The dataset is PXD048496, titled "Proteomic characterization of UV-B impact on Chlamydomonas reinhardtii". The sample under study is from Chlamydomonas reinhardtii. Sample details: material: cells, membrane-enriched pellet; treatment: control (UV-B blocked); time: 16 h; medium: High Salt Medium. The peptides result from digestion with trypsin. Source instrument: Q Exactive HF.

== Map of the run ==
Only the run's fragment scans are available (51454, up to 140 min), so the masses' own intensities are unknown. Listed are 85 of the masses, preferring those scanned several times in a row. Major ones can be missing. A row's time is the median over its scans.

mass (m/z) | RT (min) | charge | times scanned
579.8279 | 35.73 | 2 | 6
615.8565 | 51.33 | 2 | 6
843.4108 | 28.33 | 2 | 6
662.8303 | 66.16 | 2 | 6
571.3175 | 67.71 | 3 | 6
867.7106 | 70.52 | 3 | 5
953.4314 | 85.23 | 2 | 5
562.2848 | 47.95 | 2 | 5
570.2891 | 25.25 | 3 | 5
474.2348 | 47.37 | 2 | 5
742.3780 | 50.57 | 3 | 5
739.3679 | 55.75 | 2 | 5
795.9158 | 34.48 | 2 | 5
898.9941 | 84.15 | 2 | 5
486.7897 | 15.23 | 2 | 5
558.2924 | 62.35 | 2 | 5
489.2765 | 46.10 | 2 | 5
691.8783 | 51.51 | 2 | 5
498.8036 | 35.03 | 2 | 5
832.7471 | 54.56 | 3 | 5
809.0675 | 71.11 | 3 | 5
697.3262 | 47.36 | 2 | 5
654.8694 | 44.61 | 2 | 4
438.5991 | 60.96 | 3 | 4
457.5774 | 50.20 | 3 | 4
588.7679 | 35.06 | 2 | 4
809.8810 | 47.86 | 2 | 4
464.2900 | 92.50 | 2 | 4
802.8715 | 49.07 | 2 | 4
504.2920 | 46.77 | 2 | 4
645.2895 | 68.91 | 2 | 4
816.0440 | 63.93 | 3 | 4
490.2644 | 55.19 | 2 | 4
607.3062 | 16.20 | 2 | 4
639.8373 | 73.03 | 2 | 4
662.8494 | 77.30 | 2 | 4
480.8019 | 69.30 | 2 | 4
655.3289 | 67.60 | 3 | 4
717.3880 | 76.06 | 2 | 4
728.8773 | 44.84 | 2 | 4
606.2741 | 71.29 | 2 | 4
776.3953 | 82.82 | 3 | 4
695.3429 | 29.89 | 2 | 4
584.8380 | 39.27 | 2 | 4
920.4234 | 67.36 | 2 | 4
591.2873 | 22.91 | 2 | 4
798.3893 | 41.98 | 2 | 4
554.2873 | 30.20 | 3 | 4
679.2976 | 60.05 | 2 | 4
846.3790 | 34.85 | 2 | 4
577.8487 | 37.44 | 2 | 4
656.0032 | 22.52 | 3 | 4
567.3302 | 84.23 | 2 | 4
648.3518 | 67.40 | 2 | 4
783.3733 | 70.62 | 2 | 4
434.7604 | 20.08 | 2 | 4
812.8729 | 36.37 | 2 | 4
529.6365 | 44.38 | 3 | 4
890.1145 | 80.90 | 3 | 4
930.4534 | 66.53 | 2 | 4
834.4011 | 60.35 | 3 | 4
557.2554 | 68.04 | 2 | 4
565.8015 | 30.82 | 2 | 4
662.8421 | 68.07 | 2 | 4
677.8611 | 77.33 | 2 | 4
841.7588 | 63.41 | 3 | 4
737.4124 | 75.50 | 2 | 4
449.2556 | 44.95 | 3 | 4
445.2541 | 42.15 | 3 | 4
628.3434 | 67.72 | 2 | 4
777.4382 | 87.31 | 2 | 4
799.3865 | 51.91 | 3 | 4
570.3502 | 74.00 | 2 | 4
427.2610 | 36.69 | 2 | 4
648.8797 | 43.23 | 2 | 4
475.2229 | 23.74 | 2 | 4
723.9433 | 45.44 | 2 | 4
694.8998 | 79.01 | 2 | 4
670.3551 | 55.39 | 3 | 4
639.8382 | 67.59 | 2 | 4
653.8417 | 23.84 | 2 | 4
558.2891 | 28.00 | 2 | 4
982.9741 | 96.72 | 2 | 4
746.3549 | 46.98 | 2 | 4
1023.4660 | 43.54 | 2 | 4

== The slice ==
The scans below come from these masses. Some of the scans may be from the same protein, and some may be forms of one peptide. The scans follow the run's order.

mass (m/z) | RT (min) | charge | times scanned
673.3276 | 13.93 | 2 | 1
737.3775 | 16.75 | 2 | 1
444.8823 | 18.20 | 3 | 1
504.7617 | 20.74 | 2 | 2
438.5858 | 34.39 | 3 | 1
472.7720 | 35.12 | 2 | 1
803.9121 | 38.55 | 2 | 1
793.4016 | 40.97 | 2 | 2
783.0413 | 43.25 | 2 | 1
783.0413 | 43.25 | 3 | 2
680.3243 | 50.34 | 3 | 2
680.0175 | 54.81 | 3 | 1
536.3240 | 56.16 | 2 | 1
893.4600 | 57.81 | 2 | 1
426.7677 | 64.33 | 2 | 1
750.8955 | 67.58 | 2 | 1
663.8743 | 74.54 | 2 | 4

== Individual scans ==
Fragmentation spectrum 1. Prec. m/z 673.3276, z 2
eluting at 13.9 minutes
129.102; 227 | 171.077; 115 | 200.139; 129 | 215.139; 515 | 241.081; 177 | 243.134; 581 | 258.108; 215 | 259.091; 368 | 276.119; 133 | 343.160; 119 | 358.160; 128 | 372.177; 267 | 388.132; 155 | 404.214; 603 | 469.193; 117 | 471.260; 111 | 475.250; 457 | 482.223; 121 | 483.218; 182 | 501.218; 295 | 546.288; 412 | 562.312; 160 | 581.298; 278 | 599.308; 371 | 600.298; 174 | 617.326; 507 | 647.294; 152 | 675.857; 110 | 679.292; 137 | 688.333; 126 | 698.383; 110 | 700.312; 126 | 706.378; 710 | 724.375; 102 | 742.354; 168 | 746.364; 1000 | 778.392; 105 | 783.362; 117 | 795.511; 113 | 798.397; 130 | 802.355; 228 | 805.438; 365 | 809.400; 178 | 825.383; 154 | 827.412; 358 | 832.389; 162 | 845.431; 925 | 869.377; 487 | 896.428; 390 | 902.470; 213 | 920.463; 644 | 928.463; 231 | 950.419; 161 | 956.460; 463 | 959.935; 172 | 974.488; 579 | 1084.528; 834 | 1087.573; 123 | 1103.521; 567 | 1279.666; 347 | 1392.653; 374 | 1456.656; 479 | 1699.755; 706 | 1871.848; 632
Possible peptides:
* LEEEVEAAAKQE: 99%
Protein: Uncharacterized protein (CHLRE_12g527550v5, A8J5D4)
Marked peaks:
129.102; 227 unassigned | 171.077; 115 unassigned | 200.139; 129 internal-AK | 215.139; 515 a2 | 241.081; 177 unassigned | 243.134; 581 b2 | 258.108; 215 y2-H2O | 259.091; 368 y2-NH3 | 276.119; 133 y2 | 343.160; 119 internal-EAAA | 358.160; 128 internal-EEV | 372.177; 267 b3 | 388.132; 155 internal-EEE | 404.214; 603 y3 | 469.193; 117 unassigned | 471.260; 111 unassigned | 475.250; 457 y4 | 482.223; 121 unassigned | 483.218; 182 unassigned | 501.218; 295 b4 | 546.288; 412 y5 | 562.312; 160 unassigned | 581.298; 278 unassigned | 599.308; 371 y6-H2O | 600.298; 174 unassigned | 617.326; 507 y6 | 647.294; 152 unassigned | 675.857; 110 unassigned | 679.292; 137 unassigned | 688.333; 126 unassigned | 698.383; 110 unassigned | 700.312; 126 unassigned | 706.378; 710 unassigned | 724.375; 102 unassigned | 742.354; 168 unassigned | 746.364; 1000 y7 | 778.392; 105 unassigned | 783.362; 117 unassigned | 795.511; 113 unassigned | 798.397; 130 unassigned | 802.355; 228 unassigned | 805.438; 365 unassigned | 809.400; 178 unassigned | 825.383; 154 unassigned | 827.412; 358 unassigned | 832.389; 162 unassigned | 845.431; 925 y8 | 869.377; 487 unassigned | 896.428; 390 unassigned | 902.470; 213 unassigned | 920.463; 644 unassigned | 928.463; 231 unassigned | 950.419; 161 unassigned | 956.460; 463 y9-H2O | 959.935; 172 unassigned | 974.488; 579 y9 | 1084.528; 834 unassigned | 1087.573; 123 unassigned | 1103.521; 567 y10 | 1279.666; 347 unassigned | 1392.653; 374 unassigned | 1456.656; 479 unassigned | 1699.755; 706 unassigned | 1871.848; 632 unassigned

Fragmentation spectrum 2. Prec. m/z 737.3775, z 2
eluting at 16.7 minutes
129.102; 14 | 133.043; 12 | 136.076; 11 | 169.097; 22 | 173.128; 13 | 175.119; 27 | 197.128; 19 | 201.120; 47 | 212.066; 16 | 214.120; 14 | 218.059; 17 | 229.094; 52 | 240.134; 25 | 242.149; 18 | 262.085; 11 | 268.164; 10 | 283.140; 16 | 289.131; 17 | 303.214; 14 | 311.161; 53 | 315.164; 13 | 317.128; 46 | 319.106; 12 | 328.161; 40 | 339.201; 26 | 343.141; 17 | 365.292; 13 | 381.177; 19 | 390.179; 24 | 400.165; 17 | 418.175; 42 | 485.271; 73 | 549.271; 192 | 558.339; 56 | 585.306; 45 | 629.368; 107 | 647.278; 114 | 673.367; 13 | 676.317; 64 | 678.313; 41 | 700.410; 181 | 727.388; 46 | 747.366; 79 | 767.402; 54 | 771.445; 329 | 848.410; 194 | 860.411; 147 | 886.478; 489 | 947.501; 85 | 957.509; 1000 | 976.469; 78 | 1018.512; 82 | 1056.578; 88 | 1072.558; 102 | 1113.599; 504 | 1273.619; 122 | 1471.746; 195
Possible peptides:
* VTC(cam)GVADAAAGGVVAR: 99%
Protein: Sucrose phosphatase-like domain-containing protein (CHLRE_36g759647v5, A0A2K3CMV5)
Marked peaks:
129.102; 14 unassigned | 133.043; 12 immonium C(cam) | 136.076; 11 unassigned | 169.097; 22 unassigned | 173.128; 13 a2 | 175.119; 27 y1 | 197.128; 19 unassigned | 201.120; 47 b2 | 212.066; 16 unassigned | 214.120; 14 internal-AAA | 218.059; 17 internal-C(cam)G | 229.094; 52 unassigned | 240.134; 25 unassigned | 242.149; 18 unassigned | 262.085; 11 internal-TC(cam) | 268.164; 10 unassigned | 283.140; 16 unassigned | 289.131; 17 unassigned | 303.214; 14 unassigned | 311.161; 53 unassigned | 315.164; 13 unassigned | 317.128; 46 internal-C(cam)GV | 319.106; 12 internal-TC(cam)G | 328.161; 40 unassigned | 339.201; 26 unassigned | 343.141; 17 b3-H2O | 365.292; 13 unassigned | 381.177; 19 unassigned | 390.179; 24 a4 | 400.165; 17 b4-H2O | 418.175; 42 b4 | 485.271; 73 unassigned | 549.271; 192 unassigned | 558.339; 56 y6 | 585.306; 45 unassigned | 629.368; 107 y7 | 647.278; 114 unassigned | 673.367; 13 unassigned | 676.317; 64 unassigned | 678.313; 41 unassigned | 700.410; 181 y8 | 727.388; 46 unassigned | 747.366; 79 unassigned | 767.402; 54 unassigned | 771.445; 329 y9 | 848.410; 194 unassigned | 860.411; 147 unassigned | 886.478; 489 y10 | 947.501; 85 unassigned | 957.509; 1000 y11 | 976.469; 78 unassigned | 1018.512; 82 unassigned | 1056.578; 88 y12 | 1072.558; 102 unassigned | 1113.599; 504 y13 | 1273.619; 122 y14 | 1471.746; 195 unassigned

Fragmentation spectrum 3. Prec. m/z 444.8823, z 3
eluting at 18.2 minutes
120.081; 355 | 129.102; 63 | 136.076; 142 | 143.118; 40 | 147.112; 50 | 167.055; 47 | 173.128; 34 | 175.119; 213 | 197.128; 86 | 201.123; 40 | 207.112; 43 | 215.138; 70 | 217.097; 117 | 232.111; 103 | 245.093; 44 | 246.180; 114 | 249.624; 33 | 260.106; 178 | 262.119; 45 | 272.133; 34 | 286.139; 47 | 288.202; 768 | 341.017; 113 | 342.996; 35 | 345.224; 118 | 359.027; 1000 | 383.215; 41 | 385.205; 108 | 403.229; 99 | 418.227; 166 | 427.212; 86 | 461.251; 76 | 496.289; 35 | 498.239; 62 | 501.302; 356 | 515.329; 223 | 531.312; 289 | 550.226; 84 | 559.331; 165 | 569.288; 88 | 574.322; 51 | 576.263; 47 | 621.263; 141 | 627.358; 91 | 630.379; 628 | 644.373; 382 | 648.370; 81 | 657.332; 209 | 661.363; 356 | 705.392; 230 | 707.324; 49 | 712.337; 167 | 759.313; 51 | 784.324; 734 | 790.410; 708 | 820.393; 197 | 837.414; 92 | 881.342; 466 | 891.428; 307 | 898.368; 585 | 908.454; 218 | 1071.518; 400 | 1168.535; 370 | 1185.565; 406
Possible peptides:
* FNYAYDRDLR: 99%
Protein: Uncharacterized protein (CHLRE_17g721300v5, A8J6F2)
Marked peaks:
120.081; 355 immonium F | 129.102; 63 unassigned | 136.076; 142 immonium Y | 143.118; 40 unassigned | 147.112; 50 unassigned | 167.055; 47 unassigned | 173.128; 34 unassigned | 175.119; 213 y1 | 197.128; 86 unassigned | 201.123; 40 unassigned | 207.112; 43 unassigned | 215.138; 70 unassigned | 217.097; 117 unassigned | 232.111; 103 unassigned | 245.093; 44 b2-NH3 | 246.180; 114 unassigned | 249.624; 33 unassigned | 260.106; 178 unassigned | 262.119; 45 b2 | 272.133; 34 unassigned | 286.139; 47 unassigned | 288.202; 768 y2 | 341.017; 113 unassigned | 342.996; 35 unassigned | 345.224; 118 unassigned | 359.027; 1000 unassigned | 383.215; 41 unassigned | 385.205; 108 unassigned | 403.229; 99 y3 | 418.227; 166 unassigned | 427.212; 86 unassigned | 461.251; 76 unassigned | 496.289; 35 unassigned | 498.239; 62 unassigned | 501.302; 356 unassigned | 515.329; 223 unassigned | 531.312; 289 unassigned | 550.226; 84 internal-YDRD | 559.331; 165 y4 | 569.288; 88 unassigned | 574.322; 51 unassigned | 576.263; 47 unassigned | 621.263; 141 unassigned | 627.358; 91 unassigned | 630.379; 628 unassigned | 644.373; 382 unassigned | 648.370; 81 unassigned | 657.332; 209 y5-NH3 | 661.363; 356 unassigned | 705.392; 230 unassigned | 707.324; 49 unassigned | 712.337; 167 unassigned | 759.313; 51 unassigned | 784.324; 734 unassigned | 790.410; 708 unassigned | 820.393; 197 y6-NH3 | 837.414; 92 y6 | 881.342; 466 unassigned | 891.428; 307 y7-NH3 | 898.368; 585 unassigned | 908.454; 218 y7 | 1071.518; 400 y8 | 1168.535; 370 y9-NH3 | 1185.565; 406 y9
Probably co-isolated: VC(cam)VLGDVK, 2+, precursor 445.24. Ions: y1 147.112, y2 246.180, b2 260.106, y4 418.227, y5 531.312, y6 630.379, y7 790.410

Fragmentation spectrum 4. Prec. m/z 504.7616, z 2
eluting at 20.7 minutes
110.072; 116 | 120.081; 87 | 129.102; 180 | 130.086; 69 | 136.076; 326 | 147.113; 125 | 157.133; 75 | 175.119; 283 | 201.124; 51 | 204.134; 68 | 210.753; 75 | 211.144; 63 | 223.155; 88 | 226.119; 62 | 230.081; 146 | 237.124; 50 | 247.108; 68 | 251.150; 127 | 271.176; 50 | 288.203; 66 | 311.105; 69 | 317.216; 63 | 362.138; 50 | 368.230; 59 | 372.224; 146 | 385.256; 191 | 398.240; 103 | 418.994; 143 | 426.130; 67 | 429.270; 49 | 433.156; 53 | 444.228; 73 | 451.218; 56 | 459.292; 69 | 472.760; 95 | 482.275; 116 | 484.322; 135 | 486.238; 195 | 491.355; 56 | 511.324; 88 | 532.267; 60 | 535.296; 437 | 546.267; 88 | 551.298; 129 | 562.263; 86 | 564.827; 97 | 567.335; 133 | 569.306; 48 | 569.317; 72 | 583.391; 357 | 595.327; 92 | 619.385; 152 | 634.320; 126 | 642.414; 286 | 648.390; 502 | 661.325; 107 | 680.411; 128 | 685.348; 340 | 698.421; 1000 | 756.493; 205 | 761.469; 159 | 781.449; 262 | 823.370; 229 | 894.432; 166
Possible peptides:
* YM(ox)DVVPIR: 99%
Protein: Sucrose phosphatase-like domain-containing protein (CHLRE_36g759647v5, A0A2K3CMV5)
Marked peaks:
110.072; 116 unassigned | 120.081; 87 unassigned | 129.102; 180 unassigned | 130.086; 69 unassigned | 136.076; 326 immonium Y | 147.113; 125 unassigned | 157.133; 75 unassigned | 175.119; 283 y1 | 201.124; 51 unassigned | 204.134; 68 unassigned | 210.753; 75 unassigned | 211.144; 63 unassigned | 223.155; 88 unassigned | 226.119; 62 unassigned | 230.081; 146 unassigned | 237.124; 50 unassigned | 247.108; 68 b2-CH4SO | 251.150; 127 unassigned | 271.176; 50 y2-NH3 | 288.203; 66 y2 | 311.105; 69 b2 | 317.216; 63 unassigned | 362.138; 50 internal-M(ox)DV | 368.230; 59 y3-NH3 | 372.224; 146 unassigned | 385.256; 191 y3 | 398.240; 103 unassigned | 418.994; 143 unassigned | 426.130; 67 b3 | 429.270; 49 unassigned | 433.156; 53 unassigned | 444.228; 73 unassigned | 451.218; 56 unassigned | 459.292; 69 unassigned | 472.760; 95 parent-CH4SO 2+ | 482.275; 116 unassigned | 484.322; 135 y4 | 486.238; 195 unassigned | 491.355; 56 unassigned | 511.324; 88 unassigned | 532.267; 60 unassigned | 535.296; 437 unassigned | 546.267; 88 unassigned | 551.298; 129 unassigned | 562.263; 86 unassigned | 564.827; 97 unassigned | 567.335; 133 unassigned | 569.306; 48 unassigned | 569.317; 72 unassigned | 583.391; 357 y5 | 595.327; 92 unassigned | 619.385; 152 unassigned | 634.320; 126 unassigned | 642.414; 286 unassigned | 648.390; 502 unassigned | 661.325; 107 unassigned | 680.411; 128 y6-H2O | 685.348; 340 unassigned | 698.421; 1000 y6 | 756.493; 205 unassigned | 761.469; 159 unassigned | 781.449; 262 unassigned | 823.370; 229 unassigned | 894.432; 166 unassigned

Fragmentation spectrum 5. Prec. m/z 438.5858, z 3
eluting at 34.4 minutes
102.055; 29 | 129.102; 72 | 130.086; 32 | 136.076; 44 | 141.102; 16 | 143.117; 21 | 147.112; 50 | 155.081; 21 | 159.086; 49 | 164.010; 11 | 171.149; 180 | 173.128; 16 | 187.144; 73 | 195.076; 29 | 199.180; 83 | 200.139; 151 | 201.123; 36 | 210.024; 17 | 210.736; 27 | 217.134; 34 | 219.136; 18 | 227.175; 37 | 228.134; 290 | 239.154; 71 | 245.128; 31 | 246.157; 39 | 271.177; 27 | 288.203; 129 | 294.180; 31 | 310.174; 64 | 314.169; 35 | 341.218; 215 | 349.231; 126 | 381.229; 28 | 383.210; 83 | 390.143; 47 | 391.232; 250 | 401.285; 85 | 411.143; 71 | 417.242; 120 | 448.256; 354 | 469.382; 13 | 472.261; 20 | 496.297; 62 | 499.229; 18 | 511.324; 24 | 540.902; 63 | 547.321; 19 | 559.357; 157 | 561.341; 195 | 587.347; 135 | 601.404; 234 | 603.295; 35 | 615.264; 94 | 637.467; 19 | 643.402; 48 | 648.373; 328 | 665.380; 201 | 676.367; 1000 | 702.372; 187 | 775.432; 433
Possible peptides:
* KALGLEDGLELR: 90%
Protein: Uncharacterized protein (CHLRE_09g400367v5, A8J7U7)
Marked peaks:
102.055; 29 immonium E | 129.102; 72 unassigned | 130.086; 32 unassigned | 136.076; 44 unassigned | 141.102; 16 unassigned | 143.117; 21 unassigned | 147.112; 50 unassigned | 155.081; 21 unassigned | 159.086; 49 unassigned | 164.010; 11 unassigned | 171.149; 180 unassigned | 173.128; 16 unassigned | 187.144; 73 unassigned | 195.076; 29 unassigned | 199.180; 83 unassigned | 200.139; 151 b2 | 201.123; 36 unassigned | 210.024; 17 unassigned | 210.736; 27 unassigned | 217.134; 34 unassigned | 219.136; 18 unassigned | 227.175; 37 unassigned | 228.134; 290 unassigned | 239.154; 71 unassigned | 245.128; 31 unassigned | 246.157; 39 unassigned | 271.177; 27 y2-NH3 | 288.203; 129 y2 | 294.180; 31 y5 2+ | 310.174; 64 unassigned | 314.169; 35 unassigned | 341.218; 215 unassigned | 349.231; 126 unassigned | 381.229; 28 unassigned | 383.210; 83 unassigned | 390.143; 47 unassigned | 391.232; 250 unassigned | 401.285; 85 unassigned | 411.143; 71 unassigned | 417.242; 120 y3 | 448.256; 354 unassigned | 469.382; 13 unassigned | 472.261; 20 unassigned | 496.297; 62 unassigned | 499.229; 18 unassigned | 511.324; 24 unassigned | 540.902; 63 unassigned | 547.321; 19 unassigned | 559.357; 157 unassigned | 561.341; 195 unassigned | 587.347; 135 y5 | 601.404; 234 unassigned | 603.295; 35 unassigned | 615.264; 94 unassigned | 637.467; 19 unassigned | 643.402; 48 unassigned | 648.373; 328 unassigned | 665.380; 201 unassigned | 676.367; 1000 unassigned | 702.372; 187 y6 | 775.432; 433 unassigned
Probably co-isolated: VVDLGPFK, 2+, precursor 437.76. Ions: y1 147.112, b3 314.169, y3 391.232, y4 448.256, y6 676.367, y7 775.432

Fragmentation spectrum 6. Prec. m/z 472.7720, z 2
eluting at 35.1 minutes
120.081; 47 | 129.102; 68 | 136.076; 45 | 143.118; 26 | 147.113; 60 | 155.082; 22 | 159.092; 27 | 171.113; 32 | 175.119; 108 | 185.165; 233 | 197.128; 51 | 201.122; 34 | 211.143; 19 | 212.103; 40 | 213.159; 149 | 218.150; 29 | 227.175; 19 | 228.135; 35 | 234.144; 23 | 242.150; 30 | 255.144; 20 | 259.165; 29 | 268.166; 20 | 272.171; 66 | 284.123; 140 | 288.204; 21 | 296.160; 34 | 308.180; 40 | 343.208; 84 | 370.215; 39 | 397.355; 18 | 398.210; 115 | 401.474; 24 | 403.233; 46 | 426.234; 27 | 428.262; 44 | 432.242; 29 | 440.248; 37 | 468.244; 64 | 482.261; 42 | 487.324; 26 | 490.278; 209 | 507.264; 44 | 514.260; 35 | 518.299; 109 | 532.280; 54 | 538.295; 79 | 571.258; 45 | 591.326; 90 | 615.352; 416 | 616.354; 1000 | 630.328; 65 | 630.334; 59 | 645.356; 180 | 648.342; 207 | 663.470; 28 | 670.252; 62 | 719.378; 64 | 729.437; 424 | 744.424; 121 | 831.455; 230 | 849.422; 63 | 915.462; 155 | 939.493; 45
Possible peptides:
* ISVLELDR: 90%
Protein: Uncharacterized protein (CHLRE_01g002950v5, A0A2K3E4U0)
Marked peaks:
120.081; 47 unassigned | 129.102; 68 unassigned | 136.076; 45 unassigned | 143.118; 26 unassigned | 147.113; 60 unassigned | 155.082; 22 unassigned | 159.092; 27 unassigned | 171.113; 32 unassigned | 175.119; 108 y1 | 185.165; 233 unassigned | 197.128; 51 unassigned | 201.122; 34 b2 | 211.143; 19 unassigned | 212.103; 40 unassigned | 213.159; 149 unassigned | 218.150; 29 unassigned | 227.175; 19 unassigned | 228.135; 35 unassigned | 234.144; 23 unassigned | 242.150; 30 unassigned | 255.144; 20 unassigned | 259.165; 29 unassigned | 268.166; 20 unassigned | 272.171; 66 unassigned | 284.123; 140 unassigned | 288.204; 21 unassigned | 296.160; 34 unassigned | 308.180; 40 unassigned | 343.208; 84 unassigned | 370.215; 39 unassigned | 397.355; 18 unassigned | 398.210; 115 unassigned | 401.474; 24 unassigned | 403.233; 46 y3 | 426.234; 27 unassigned | 428.262; 44 unassigned | 432.242; 29 unassigned | 440.248; 37 unassigned | 468.244; 64 unassigned | 482.261; 42 unassigned | 487.324; 26 unassigned | 490.278; 209 unassigned | 507.264; 44 unassigned | 514.260; 35 y4-H2O | 518.299; 109 unassigned | 532.280; 54 unassigned | 538.295; 79 unassigned | 571.258; 45 unassigned | 591.326; 90 unassigned | 615.352; 416 unassigned | 616.354; 1000 unassigned | 630.328; 65 unassigned | 630.334; 59 unassigned | 645.356; 180 y5 | 648.342; 207 unassigned | 663.470; 28 unassigned | 670.252; 62 unassigned | 719.378; 64 unassigned | 729.437; 424 unassigned | 744.424; 121 y6 | 831.455; 230 y7 | 849.422; 63 unassigned | 915.462; 155 unassigned | 939.493; 45 unassigned

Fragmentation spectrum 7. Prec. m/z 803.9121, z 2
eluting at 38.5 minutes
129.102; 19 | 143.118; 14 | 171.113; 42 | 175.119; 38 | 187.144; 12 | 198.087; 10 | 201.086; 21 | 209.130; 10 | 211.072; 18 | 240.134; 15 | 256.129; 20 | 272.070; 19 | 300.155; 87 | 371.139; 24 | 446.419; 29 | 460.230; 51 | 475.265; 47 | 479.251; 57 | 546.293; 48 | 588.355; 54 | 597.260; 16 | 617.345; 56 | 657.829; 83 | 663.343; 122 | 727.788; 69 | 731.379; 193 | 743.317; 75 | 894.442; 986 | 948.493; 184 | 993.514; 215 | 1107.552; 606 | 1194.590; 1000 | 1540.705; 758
Possible peptides:
* VAELSNVYNAAAAASR: 99%
Protein: Uncharacterized protein (CHLRE_09g394350v5, A0A2K3DDA3)
Marked peaks:
129.102; 19 unassigned | 143.118; 14 a2 | 171.113; 42 b2 | 175.119; 38 y1 | 187.144; 12 unassigned | 198.087; 10 unassigned | 201.086; 21 internal-AE | 209.130; 10 unassigned | 211.072; 18 unassigned | 240.134; 15 unassigned | 256.129; 20 unassigned | 272.070; 19 unassigned | 300.155; 87 b3 | 371.139; 24 unassigned | 446.419; 29 unassigned | 460.230; 51 unassigned | 475.265; 47 y5 | 479.251; 57 unassigned | 546.293; 48 y6 | 588.355; 54 unassigned | 597.260; 16 unassigned | 617.345; 56 y7 | 657.829; 83 unassigned | 663.343; 122 unassigned | 727.788; 69 unassigned | 731.379; 193 y8 | 743.317; 75 unassigned | 894.442; 986 y9 | 948.493; 184 unassigned | 993.514; 215 y10 | 1107.552; 606 y11 | 1194.590; 1000 y12 | 1540.705; 758 unassigned

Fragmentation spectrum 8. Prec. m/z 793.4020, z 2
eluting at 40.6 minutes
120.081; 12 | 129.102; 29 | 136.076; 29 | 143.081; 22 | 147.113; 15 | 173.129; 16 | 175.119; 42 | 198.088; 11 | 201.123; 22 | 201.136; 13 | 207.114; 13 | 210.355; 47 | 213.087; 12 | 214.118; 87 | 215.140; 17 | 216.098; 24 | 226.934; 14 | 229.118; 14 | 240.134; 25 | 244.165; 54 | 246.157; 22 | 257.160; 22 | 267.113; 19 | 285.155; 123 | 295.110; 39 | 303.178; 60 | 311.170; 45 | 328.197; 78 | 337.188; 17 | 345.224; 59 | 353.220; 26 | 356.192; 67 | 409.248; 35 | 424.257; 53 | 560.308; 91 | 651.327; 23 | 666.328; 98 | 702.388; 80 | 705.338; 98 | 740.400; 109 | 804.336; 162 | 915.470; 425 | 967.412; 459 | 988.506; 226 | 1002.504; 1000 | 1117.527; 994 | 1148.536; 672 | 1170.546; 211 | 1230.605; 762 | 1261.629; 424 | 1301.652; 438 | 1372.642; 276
Possible peptides:
* AAAAALDSPLLC(cam)GEAR: 98%
Protein: Uncharacterized protein (CHLRE_09g394350v5, A0A2K3DDA3)
Marked peaks:
120.081; 12 unassigned | 129.102; 29 unassigned | 136.076; 29 unassigned | 143.081; 22 b2 | 147.113; 15 unassigned | 173.129; 16 unassigned | 175.119; 42 y1 | 198.088; 11 unassigned | 201.123; 22 internal-LD-CO | 201.136; 13 unassigned | 207.114; 13 unassigned | 210.355; 47 unassigned | 213.087; 12 unassigned | 214.118; 87 b3 | 215.140; 17 unassigned | 216.098; 24 unassigned | 226.934; 14 unassigned | 229.118; 14 internal-LD | 240.134; 25 unassigned | 244.165; 54 unassigned | 246.157; 22 y2 | 257.160; 22 a4 | 267.113; 19 unassigned | 285.155; 123 b4 | 295.110; 39 unassigned | 303.178; 60 unassigned | 311.170; 45 unassigned | 328.197; 78 a5 | 337.188; 17 unassigned | 345.224; 59 unassigned | 353.220; 26 unassigned | 356.192; 67 b5 | 409.248; 35 unassigned | 424.257; 53 unassigned | 560.308; 91 unassigned | 651.327; 23 y12 2+ | 666.328; 98 unassigned | 702.388; 80 unassigned | 705.338; 98 y6 | 740.400; 109 unassigned | 804.336; 162 unassigned | 915.470; 425 y8 | 967.412; 459 unassigned | 988.506; 226 unassigned | 1002.504; 1000 y9 | 1117.527; 994 y10 | 1148.536; 672 unassigned | 1170.546; 211 unassigned | 1230.605; 762 y11 | 1261.629; 424 unassigned | 1301.652; 438 y12 | 1372.642; 276 unassigned

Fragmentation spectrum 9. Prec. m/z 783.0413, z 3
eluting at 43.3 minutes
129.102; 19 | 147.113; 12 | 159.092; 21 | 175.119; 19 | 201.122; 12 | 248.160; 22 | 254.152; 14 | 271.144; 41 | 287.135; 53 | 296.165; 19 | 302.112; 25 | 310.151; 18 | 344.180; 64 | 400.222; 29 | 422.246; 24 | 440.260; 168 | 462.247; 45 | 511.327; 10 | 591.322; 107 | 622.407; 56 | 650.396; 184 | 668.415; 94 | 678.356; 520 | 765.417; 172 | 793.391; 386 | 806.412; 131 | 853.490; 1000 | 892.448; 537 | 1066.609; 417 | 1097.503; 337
Possible peptides:
* (pyro)-QQWDKPQAGGNYVVDSPGVYR: 90%
Protein: Sucrose phosphatase-like domain-containing protein (CHLRE_36g759647v5, A0A2K3CMV5)
Marked peaks:
129.102; 19 unassigned | 147.113; 12 unassigned | 159.092; 21 immonium W | 175.119; 19 y1 | 201.122; 12 unassigned | 248.160; 22 unassigned | 254.152; 14 internal-PGV | 271.144; 41 unassigned | 287.135; 53 unassigned | 296.165; 19 y5 2+ | 302.112; 25 unassigned | 310.151; 18 unassigned | 344.180; 64 unassigned | 400.222; 29 unassigned | 422.246; 24 unassigned | 440.260; 168 unassigned | 462.247; 45 unassigned | 511.327; 10 unassigned | 591.322; 107 y5 | 622.407; 56 unassigned | 650.396; 184 unassigned | 668.415; 94 unassigned | 678.356; 520 y6 | 765.417; 172 unassigned | 793.391; 386 y7 | 806.412; 131 unassigned | 853.490; 1000 unassigned | 892.448; 537 y8 | 1066.609; 417 unassigned | 1097.503; 337 unassigned

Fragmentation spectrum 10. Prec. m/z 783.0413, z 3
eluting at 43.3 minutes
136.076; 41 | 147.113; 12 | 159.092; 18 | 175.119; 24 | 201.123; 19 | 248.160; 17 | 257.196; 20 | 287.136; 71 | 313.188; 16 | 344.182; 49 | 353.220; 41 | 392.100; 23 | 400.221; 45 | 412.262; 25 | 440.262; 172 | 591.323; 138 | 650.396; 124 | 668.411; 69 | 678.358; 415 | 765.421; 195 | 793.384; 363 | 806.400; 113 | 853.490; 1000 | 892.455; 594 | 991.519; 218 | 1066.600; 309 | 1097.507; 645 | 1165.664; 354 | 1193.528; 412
The same precursor as scan 9 and at about the same time. The peaks in common include scan 9's y1, y5, y6, y7 and y8.
Possible peptides:
* (pyro)-QQWDKPQAGGNYVVDSPGVYR: 90%
Protein: Sucrose phosphatase-like domain-containing protein (CHLRE_36g759647v5, A0A2K3CMV5)
Marked peaks:
136.076; 41 immonium Y | 147.113; 12 unassigned | 159.092; 18 immonium W | 175.119; 24 y1 | 201.123; 19 unassigned | 248.160; 17 unassigned | 257.196; 20 unassigned | 287.136; 71 unassigned | 313.188; 16 unassigned | 344.182; 49 unassigned | 353.220; 41 unassigned | 392.100; 23 unassigned | 400.221; 45 unassigned | 412.262; 25 unassigned | 440.262; 172 unassigned | 591.323; 138 y5 | 650.396; 124 unassigned | 668.411; 69 unassigned | 678.358; 415 y6 | 765.421; 195 unassigned | 793.384; 363 y7 | 806.400; 113 unassigned | 853.490; 1000 unassigned | 892.455; 594 y8 | 991.519; 218 y9 | 1066.600; 309 unassigned | 1097.507; 645 unassigned | 1165.664; 354 unassigned | 1193.528; 412 b11
Probably co-isolated: TGQIVNVPVGPGTLGR, 2+, precursor 782.94. Ions: b3 287.136, b4 400.221, y9 853.490, y11 1066.600, y12 1165.664

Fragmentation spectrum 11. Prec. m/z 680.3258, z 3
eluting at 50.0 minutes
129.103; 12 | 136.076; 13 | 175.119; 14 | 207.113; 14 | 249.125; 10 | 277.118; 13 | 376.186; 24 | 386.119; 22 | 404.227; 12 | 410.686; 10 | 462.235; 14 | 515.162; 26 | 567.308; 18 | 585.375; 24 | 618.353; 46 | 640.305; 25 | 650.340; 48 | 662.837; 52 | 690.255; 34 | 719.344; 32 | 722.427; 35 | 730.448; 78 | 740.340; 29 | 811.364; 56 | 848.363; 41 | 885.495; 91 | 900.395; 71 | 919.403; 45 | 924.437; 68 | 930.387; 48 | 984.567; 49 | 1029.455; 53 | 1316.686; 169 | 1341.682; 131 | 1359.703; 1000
Possible peptides:
* AYM(ox)ETHVAPVIADYWEK: 90%
Protein: Acyl-CoA oxidase (CHLRE_16g695100v5, A0A2K3CS90)
Marked peaks:
129.103; 12 y1-H2O | 136.076; 13 immonium Y | 175.119; 14 unassigned | 207.113; 14 a2 | 249.125; 10 unassigned | 277.118; 13 unassigned | 376.186; 24 unassigned | 386.119; 22 unassigned | 404.227; 12 unassigned | 410.686; 10 unassigned | 462.235; 14 y3 | 515.162; 26 unassigned | 567.308; 18 unassigned | 585.375; 24 unassigned | 618.353; 46 unassigned | 640.305; 25 unassigned | 650.340; 48 unassigned | 662.837; 52 unassigned | 690.255; 34 unassigned | 719.344; 32 unassigned | 722.427; 35 unassigned | 730.448; 78 unassigned | 740.340; 29 unassigned | 811.364; 56 y6 | 848.363; 41 b7 | 885.495; 91 unassigned | 900.395; 71 unassigned | 919.403; 45 b8 | 924.437; 68 unassigned | 930.387; 48 unassigned | 984.567; 49 unassigned | 1029.455; 53 unassigned | 1316.686; 169 unassigned | 1341.682; 131 unassigned | 1359.703; 1000 unassigned

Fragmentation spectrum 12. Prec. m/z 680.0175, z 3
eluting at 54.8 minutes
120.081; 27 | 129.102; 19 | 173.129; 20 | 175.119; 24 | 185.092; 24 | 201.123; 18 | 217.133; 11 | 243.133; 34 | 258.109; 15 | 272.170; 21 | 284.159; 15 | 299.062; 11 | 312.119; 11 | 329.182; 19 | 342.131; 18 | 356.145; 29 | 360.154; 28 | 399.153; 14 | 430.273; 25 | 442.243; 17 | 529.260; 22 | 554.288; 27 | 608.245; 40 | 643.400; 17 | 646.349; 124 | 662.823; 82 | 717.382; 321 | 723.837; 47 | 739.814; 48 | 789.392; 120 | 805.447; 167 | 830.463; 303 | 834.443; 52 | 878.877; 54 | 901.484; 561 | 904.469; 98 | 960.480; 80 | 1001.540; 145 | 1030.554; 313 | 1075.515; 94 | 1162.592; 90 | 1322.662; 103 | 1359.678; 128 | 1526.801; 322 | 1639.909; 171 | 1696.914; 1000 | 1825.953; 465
Possible peptides:
* DPEGLALRPELGAAC(cam)ELAR: 90%
Protein: Uncharacterized protein (CHLRE_09g394350v5, A0A2K3DDA3)
Marked peaks:
120.081; 27 unassigned | 129.102; 19 unassigned | 173.129; 20 unassigned | 175.119; 24 y1 | 185.092; 24 a2 | 201.123; 18 unassigned | 217.133; 11 unassigned | 243.133; 34 internal-EL | 258.109; 15 unassigned | 272.170; 21 unassigned | 284.159; 15 unassigned | 299.062; 11 unassigned | 312.119; 11 unassigned | 329.182; 19 unassigned | 342.131; 18 b3 | 356.145; 29 unassigned | 360.154; 28 unassigned | 399.153; 14 b4 | 430.273; 25 unassigned | 442.243; 17 unassigned | 529.260; 22 unassigned | 554.288; 27 unassigned | 608.245; 40 unassigned | 643.400; 17 unassigned | 646.349; 124 unassigned | 662.823; 82 unassigned | 717.382; 321 unassigned | 723.837; 47 unassigned | 739.814; 48 unassigned | 789.392; 120 unassigned | 805.447; 167 unassigned | 830.463; 303 unassigned | 834.443; 52 b8-H2O | 878.877; 54 unassigned | 901.484; 561 unassigned | 904.469; 98 y17-H2O 2+ | 960.480; 80 y9 | 1001.540; 145 unassigned | 1030.554; 313 unassigned | 1075.515; 94 unassigned | 1162.592; 90 unassigned | 1322.662; 103 unassigned | 1359.678; 128 unassigned | 1526.801; 322 y14 | 1639.909; 171 y15 | 1696.914; 1000 y16 | 1825.953; 465 y17

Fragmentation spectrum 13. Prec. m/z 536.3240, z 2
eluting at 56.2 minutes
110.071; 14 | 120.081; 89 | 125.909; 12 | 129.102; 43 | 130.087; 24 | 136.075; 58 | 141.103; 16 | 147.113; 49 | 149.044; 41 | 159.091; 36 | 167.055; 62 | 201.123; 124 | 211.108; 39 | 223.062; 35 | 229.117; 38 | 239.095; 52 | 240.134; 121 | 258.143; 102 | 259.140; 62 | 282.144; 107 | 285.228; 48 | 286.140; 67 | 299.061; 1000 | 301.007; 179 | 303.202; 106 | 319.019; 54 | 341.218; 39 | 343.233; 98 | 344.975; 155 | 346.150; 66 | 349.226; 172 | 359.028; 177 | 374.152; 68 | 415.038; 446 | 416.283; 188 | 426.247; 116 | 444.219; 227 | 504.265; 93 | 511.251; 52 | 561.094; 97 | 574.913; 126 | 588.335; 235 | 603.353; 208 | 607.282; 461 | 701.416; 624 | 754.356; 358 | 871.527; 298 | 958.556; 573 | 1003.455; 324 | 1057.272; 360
Possible peptides:
* LSGLLGDIGVK: 99%
Protein: Uncharacterized protein (CHLRE_12g527550v5, A8J5D4)
Marked peaks:
110.071; 14 unassigned | 120.081; 89 unassigned | 125.909; 12 unassigned | 129.102; 43 y1-H2O | 130.087; 24 y1-NH3 | 136.075; 58 unassigned | 141.103; 16 unassigned | 147.113; 49 y1 | 149.044; 41 unassigned | 159.091; 36 unassigned | 167.055; 62 unassigned | 201.123; 124 b2 | 211.108; 39 unassigned | 223.062; 35 unassigned | 229.117; 38 unassigned | 239.095; 52 unassigned | 240.134; 121 b3-H2O | 258.143; 102 b3 | 259.140; 62 unassigned | 282.144; 107 unassigned | 285.228; 48 unassigned | 286.140; 67 internal-LGD | 299.061; 1000 unassigned | 301.007; 179 unassigned | 303.202; 106 y3 | 319.019; 54 unassigned | 341.218; 39 internal-GLLG | 343.233; 98 unassigned | 344.975; 155 unassigned | 346.150; 66 unassigned | 349.226; 172 unassigned | 359.028; 177 unassigned | 374.152; 68 unassigned | 415.038; 446 unassigned | 416.283; 188 y4 | 426.247; 116 unassigned | 444.219; 227 unassigned | 504.265; 93 unassigned | 511.251; 52 unassigned | 561.094; 97 unassigned | 574.913; 126 unassigned | 588.335; 235 y6 | 603.353; 208 unassigned | 607.282; 461 unassigned | 701.416; 624 y7 | 754.356; 358 unassigned | 871.527; 298 y9 | 958.556; 573 y10 | 1003.455; 324 unassigned | 1057.272; 360 unassigned

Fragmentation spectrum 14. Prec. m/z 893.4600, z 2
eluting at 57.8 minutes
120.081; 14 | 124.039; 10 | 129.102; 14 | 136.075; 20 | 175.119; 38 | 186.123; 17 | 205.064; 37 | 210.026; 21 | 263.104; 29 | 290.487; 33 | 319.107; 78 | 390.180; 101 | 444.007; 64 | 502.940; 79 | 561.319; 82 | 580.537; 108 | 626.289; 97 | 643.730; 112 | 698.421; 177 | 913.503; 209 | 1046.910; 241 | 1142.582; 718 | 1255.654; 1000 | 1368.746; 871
Possible peptides:
* GM(ox)NVLLNDTNPLALER: 99%
Protein: 3-hydroxybutyryl-CoA dehydrogenase (CHLRE_12g534350v5, A0A2K3D509)
Marked peaks:
120.081; 14 unassigned | 124.039; 10 unassigned | 129.102; 14 unassigned | 136.075; 20 unassigned | 175.119; 38 y1 | 186.123; 17 unassigned | 205.064; 37 b2 | 210.026; 21 unassigned | 263.104; 29 unassigned | 290.487; 33 unassigned | 319.107; 78 b3 | 390.180; 101 unassigned | 444.007; 64 unassigned | 502.940; 79 unassigned | 561.319; 82 unassigned | 580.537; 108 unassigned | 626.289; 97 unassigned | 643.730; 112 unassigned | 698.421; 177 y6 | 913.503; 209 y8 | 1046.910; 241 unassigned | 1142.582; 718 y10 | 1255.654; 1000 y11 | 1368.746; 871 y12

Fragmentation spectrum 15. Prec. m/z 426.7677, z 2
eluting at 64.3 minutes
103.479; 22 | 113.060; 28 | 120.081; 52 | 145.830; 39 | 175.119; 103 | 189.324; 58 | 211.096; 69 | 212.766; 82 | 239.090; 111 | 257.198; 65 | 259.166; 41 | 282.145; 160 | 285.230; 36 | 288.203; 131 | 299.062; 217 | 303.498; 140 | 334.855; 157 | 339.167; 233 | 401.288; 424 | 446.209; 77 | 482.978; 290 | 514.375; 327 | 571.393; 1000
Possible peptides:
* (pyro)-QAVGLLLR: 99%
Protein: Uncharacterized protein (CHLRE_09g394350v5, A0A2K3DDA3)
Marked peaks:
103.479; 22 unassigned | 113.060; 28 unassigned | 120.081; 52 unassigned | 145.830; 39 unassigned | 175.119; 103 y1 | 189.324; 58 unassigned | 211.096; 69 unassigned | 212.766; 82 unassigned | 239.090; 111 unassigned | 257.198; 65 unassigned | 259.166; 41 unassigned | 282.145; 160 b3 | 285.230; 36 unassigned | 288.203; 131 y2 | 299.062; 217 unassigned | 303.498; 140 unassigned | 334.855; 157 unassigned | 339.167; 233 b4 | 401.288; 424 y3 | 446.209; 77 unassigned | 482.978; 290 unassigned | 514.375; 327 y4 | 571.393; 1000 y5

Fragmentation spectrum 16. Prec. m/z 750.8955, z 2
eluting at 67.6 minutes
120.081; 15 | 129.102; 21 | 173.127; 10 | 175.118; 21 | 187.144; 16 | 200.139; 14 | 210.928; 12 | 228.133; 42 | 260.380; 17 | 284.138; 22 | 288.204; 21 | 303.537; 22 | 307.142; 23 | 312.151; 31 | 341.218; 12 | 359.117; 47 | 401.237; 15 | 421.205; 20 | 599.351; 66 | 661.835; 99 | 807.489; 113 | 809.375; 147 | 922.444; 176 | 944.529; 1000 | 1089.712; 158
Possible peptides: no reliable match

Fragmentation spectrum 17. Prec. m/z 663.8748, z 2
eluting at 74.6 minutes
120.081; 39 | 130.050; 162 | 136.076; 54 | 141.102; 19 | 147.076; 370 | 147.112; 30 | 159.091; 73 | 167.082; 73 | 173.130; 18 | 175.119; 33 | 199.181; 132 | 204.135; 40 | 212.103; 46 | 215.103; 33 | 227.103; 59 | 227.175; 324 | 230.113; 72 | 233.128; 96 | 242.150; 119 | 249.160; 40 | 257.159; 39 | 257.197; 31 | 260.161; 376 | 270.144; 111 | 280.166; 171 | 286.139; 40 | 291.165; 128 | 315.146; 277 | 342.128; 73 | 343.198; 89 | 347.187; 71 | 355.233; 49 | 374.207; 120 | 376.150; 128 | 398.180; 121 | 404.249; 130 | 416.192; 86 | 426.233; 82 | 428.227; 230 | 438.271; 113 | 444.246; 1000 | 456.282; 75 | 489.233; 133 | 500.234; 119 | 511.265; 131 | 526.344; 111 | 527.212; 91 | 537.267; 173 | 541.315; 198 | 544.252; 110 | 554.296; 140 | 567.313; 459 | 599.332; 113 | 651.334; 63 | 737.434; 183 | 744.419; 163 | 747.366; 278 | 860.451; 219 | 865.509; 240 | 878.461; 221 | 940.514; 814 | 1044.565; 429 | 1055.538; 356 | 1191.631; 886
Possible peptides:
* LLIWQTQPSLQ: 99%
Protein: Uncharacterized protein (CHLRE_17g721300v5, A8J6F2)
Marked peaks:
120.081; 39 unassigned | 130.050; 162 y1-NH3 | 136.076; 54 unassigned | 141.102; 19 unassigned | 147.076; 370 y1 | 147.112; 30 unassigned | 159.091; 73 immonium W | 167.082; 73 unassigned | 173.130; 18 unassigned | 175.119; 33 unassigned | 199.181; 132 a2 | 204.135; 40 unassigned | 212.103; 46 unassigned | 215.103; 33 unassigned | 227.103; 59 unassigned | 227.175; 324 b2 | 230.113; 72 unassigned | 233.128; 96 unassigned | 242.150; 119 y2-H2O | 249.160; 40 unassigned | 257.159; 39 unassigned | 257.197; 31 unassigned | 260.161; 376 y2 | 270.144; 111 unassigned | 280.166; 171 unassigned | 286.139; 40 unassigned | 291.165; 128 unassigned | 315.146; 277 unassigned | 342.128; 73 unassigned | 343.198; 89 unassigned | 347.187; 71 unassigned | 355.233; 49 unassigned | 374.207; 120 unassigned | 376.150; 128 unassigned | 398.180; 121 internal-WQT-H2O | 404.249; 130 unassigned | 416.192; 86 internal-WQT | 426.233; 82 y4-H2O | 428.227; 230 internal-IWQ | 438.271; 113 unassigned | 444.246; 1000 y4 | 456.282; 75 unassigned | 489.233; 133 unassigned | 500.234; 119 unassigned | 511.265; 131 unassigned | 526.344; 111 b4 | 527.212; 91 unassigned | 537.267; 173 unassigned | 541.315; 198 internal-LIWQ | 544.252; 110 internal-WQTQ | 554.296; 140 y5-H2O | 567.313; 459 unassigned | 599.332; 113 unassigned | 651.334; 63 unassigned | 737.434; 183 b6-H2O | 744.419; 163 unassigned | 747.366; 278 unassigned | 860.451; 219 unassigned | 865.509; 240 unassigned | 878.461; 221 unassigned | 940.514; 814 unassigned | 1044.565; 429 unassigned | 1055.538; 356 unassigned | 1191.631; 886 unassigned

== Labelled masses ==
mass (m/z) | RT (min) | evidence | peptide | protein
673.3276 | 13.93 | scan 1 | LEEEVEAAAKQE | Uncharacterized protein (A8J5D4)
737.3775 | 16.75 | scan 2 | VTC(cam)GVADAAAGGVVAR | Sucrose phosphatase-like domain-containing protein (A0A2K3CMV5)
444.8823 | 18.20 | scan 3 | FNYAYDRDLR | Uncharacterized protein (A8J6F2)
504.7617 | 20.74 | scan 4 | YM(ox)DVVPIR | Sucrose phosphatase-like domain-containing protein (A0A2K3CMV5)
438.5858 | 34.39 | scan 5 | KALGLEDGLELR | Uncharacterized protein (A8J7U7)
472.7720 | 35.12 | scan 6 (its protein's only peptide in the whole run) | ISVLELDR | Uncharacterized protein (A0A2K3E4U0) (rests on one peptide)
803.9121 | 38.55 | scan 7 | VAELSNVYNAAAAASR | Uncharacterized protein (A0A2K3DDA3)
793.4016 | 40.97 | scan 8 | AAAAALDSPLLC(cam)GEAR | Uncharacterized protein (A0A2K3DDA3)
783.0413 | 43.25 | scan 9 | (pyro)-QQWDKPQAGGNYVVDSPGVYR | Sucrose phosphatase-like domain-containing protein (A0A2K3CMV5)
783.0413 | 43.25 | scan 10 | (pyro)-QQWDKPQAGGNYVVDSPGVYR | Sucrose phosphatase-like domain-containing protein (A0A2K3CMV5)
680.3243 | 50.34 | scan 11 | AYM(ox)ETHVAPVIADYWEK | Acyl-CoA oxidase (A0A2K3CS90)
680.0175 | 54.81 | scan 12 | DPEGLALRPELGAAC(cam)ELAR | Uncharacterized protein (A0A2K3DDA3)
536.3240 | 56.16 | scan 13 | LSGLLGDIGVK | Uncharacterized protein (A8J5D4)
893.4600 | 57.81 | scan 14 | GM(ox)NVLLNDTNPLALER | 3-hydroxybutyryl-CoA dehydrogenase (A0A2K3D509)
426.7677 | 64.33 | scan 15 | (pyro)-QAVGLLLR | Uncharacterized protein (A0A2K3DDA3)
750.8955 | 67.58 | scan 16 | no label | -
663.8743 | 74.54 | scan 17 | LLIWQTQPSLQ | Uncharacterized protein (A8J6F2)

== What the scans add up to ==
- Scans 1 and 13: 2 peptides of Uncharacterized protein (CHLRE_12g527550v5, A8J5D4). These scans cover residues 9-19 and 113-124 of its 124 residues.
- Scans 2, 4, 9 and 10: 3 peptides of Sucrose phosphatase-like domain-containing protein (CHLRE_36g759647v5, A0A2K3CMV5). These scans cover residues 120-140, 289-304 and 328-335 of its 427 residues.
- Scans 3 and 17: 2 peptides of Uncharacterized protein (CHLRE_17g721300v5, A8J6F2). These scans cover residues 58-67 and 113-123 of its 123 residues.
- Scans 7, 8, 12 and 15: 4 peptides of Uncharacterized protein (CHLRE_09g394350v5, A0A2K3DDA3). These scans cover residues 328-343, 735-750, 1133-1140 and 1175-1193 of its 1778 residues.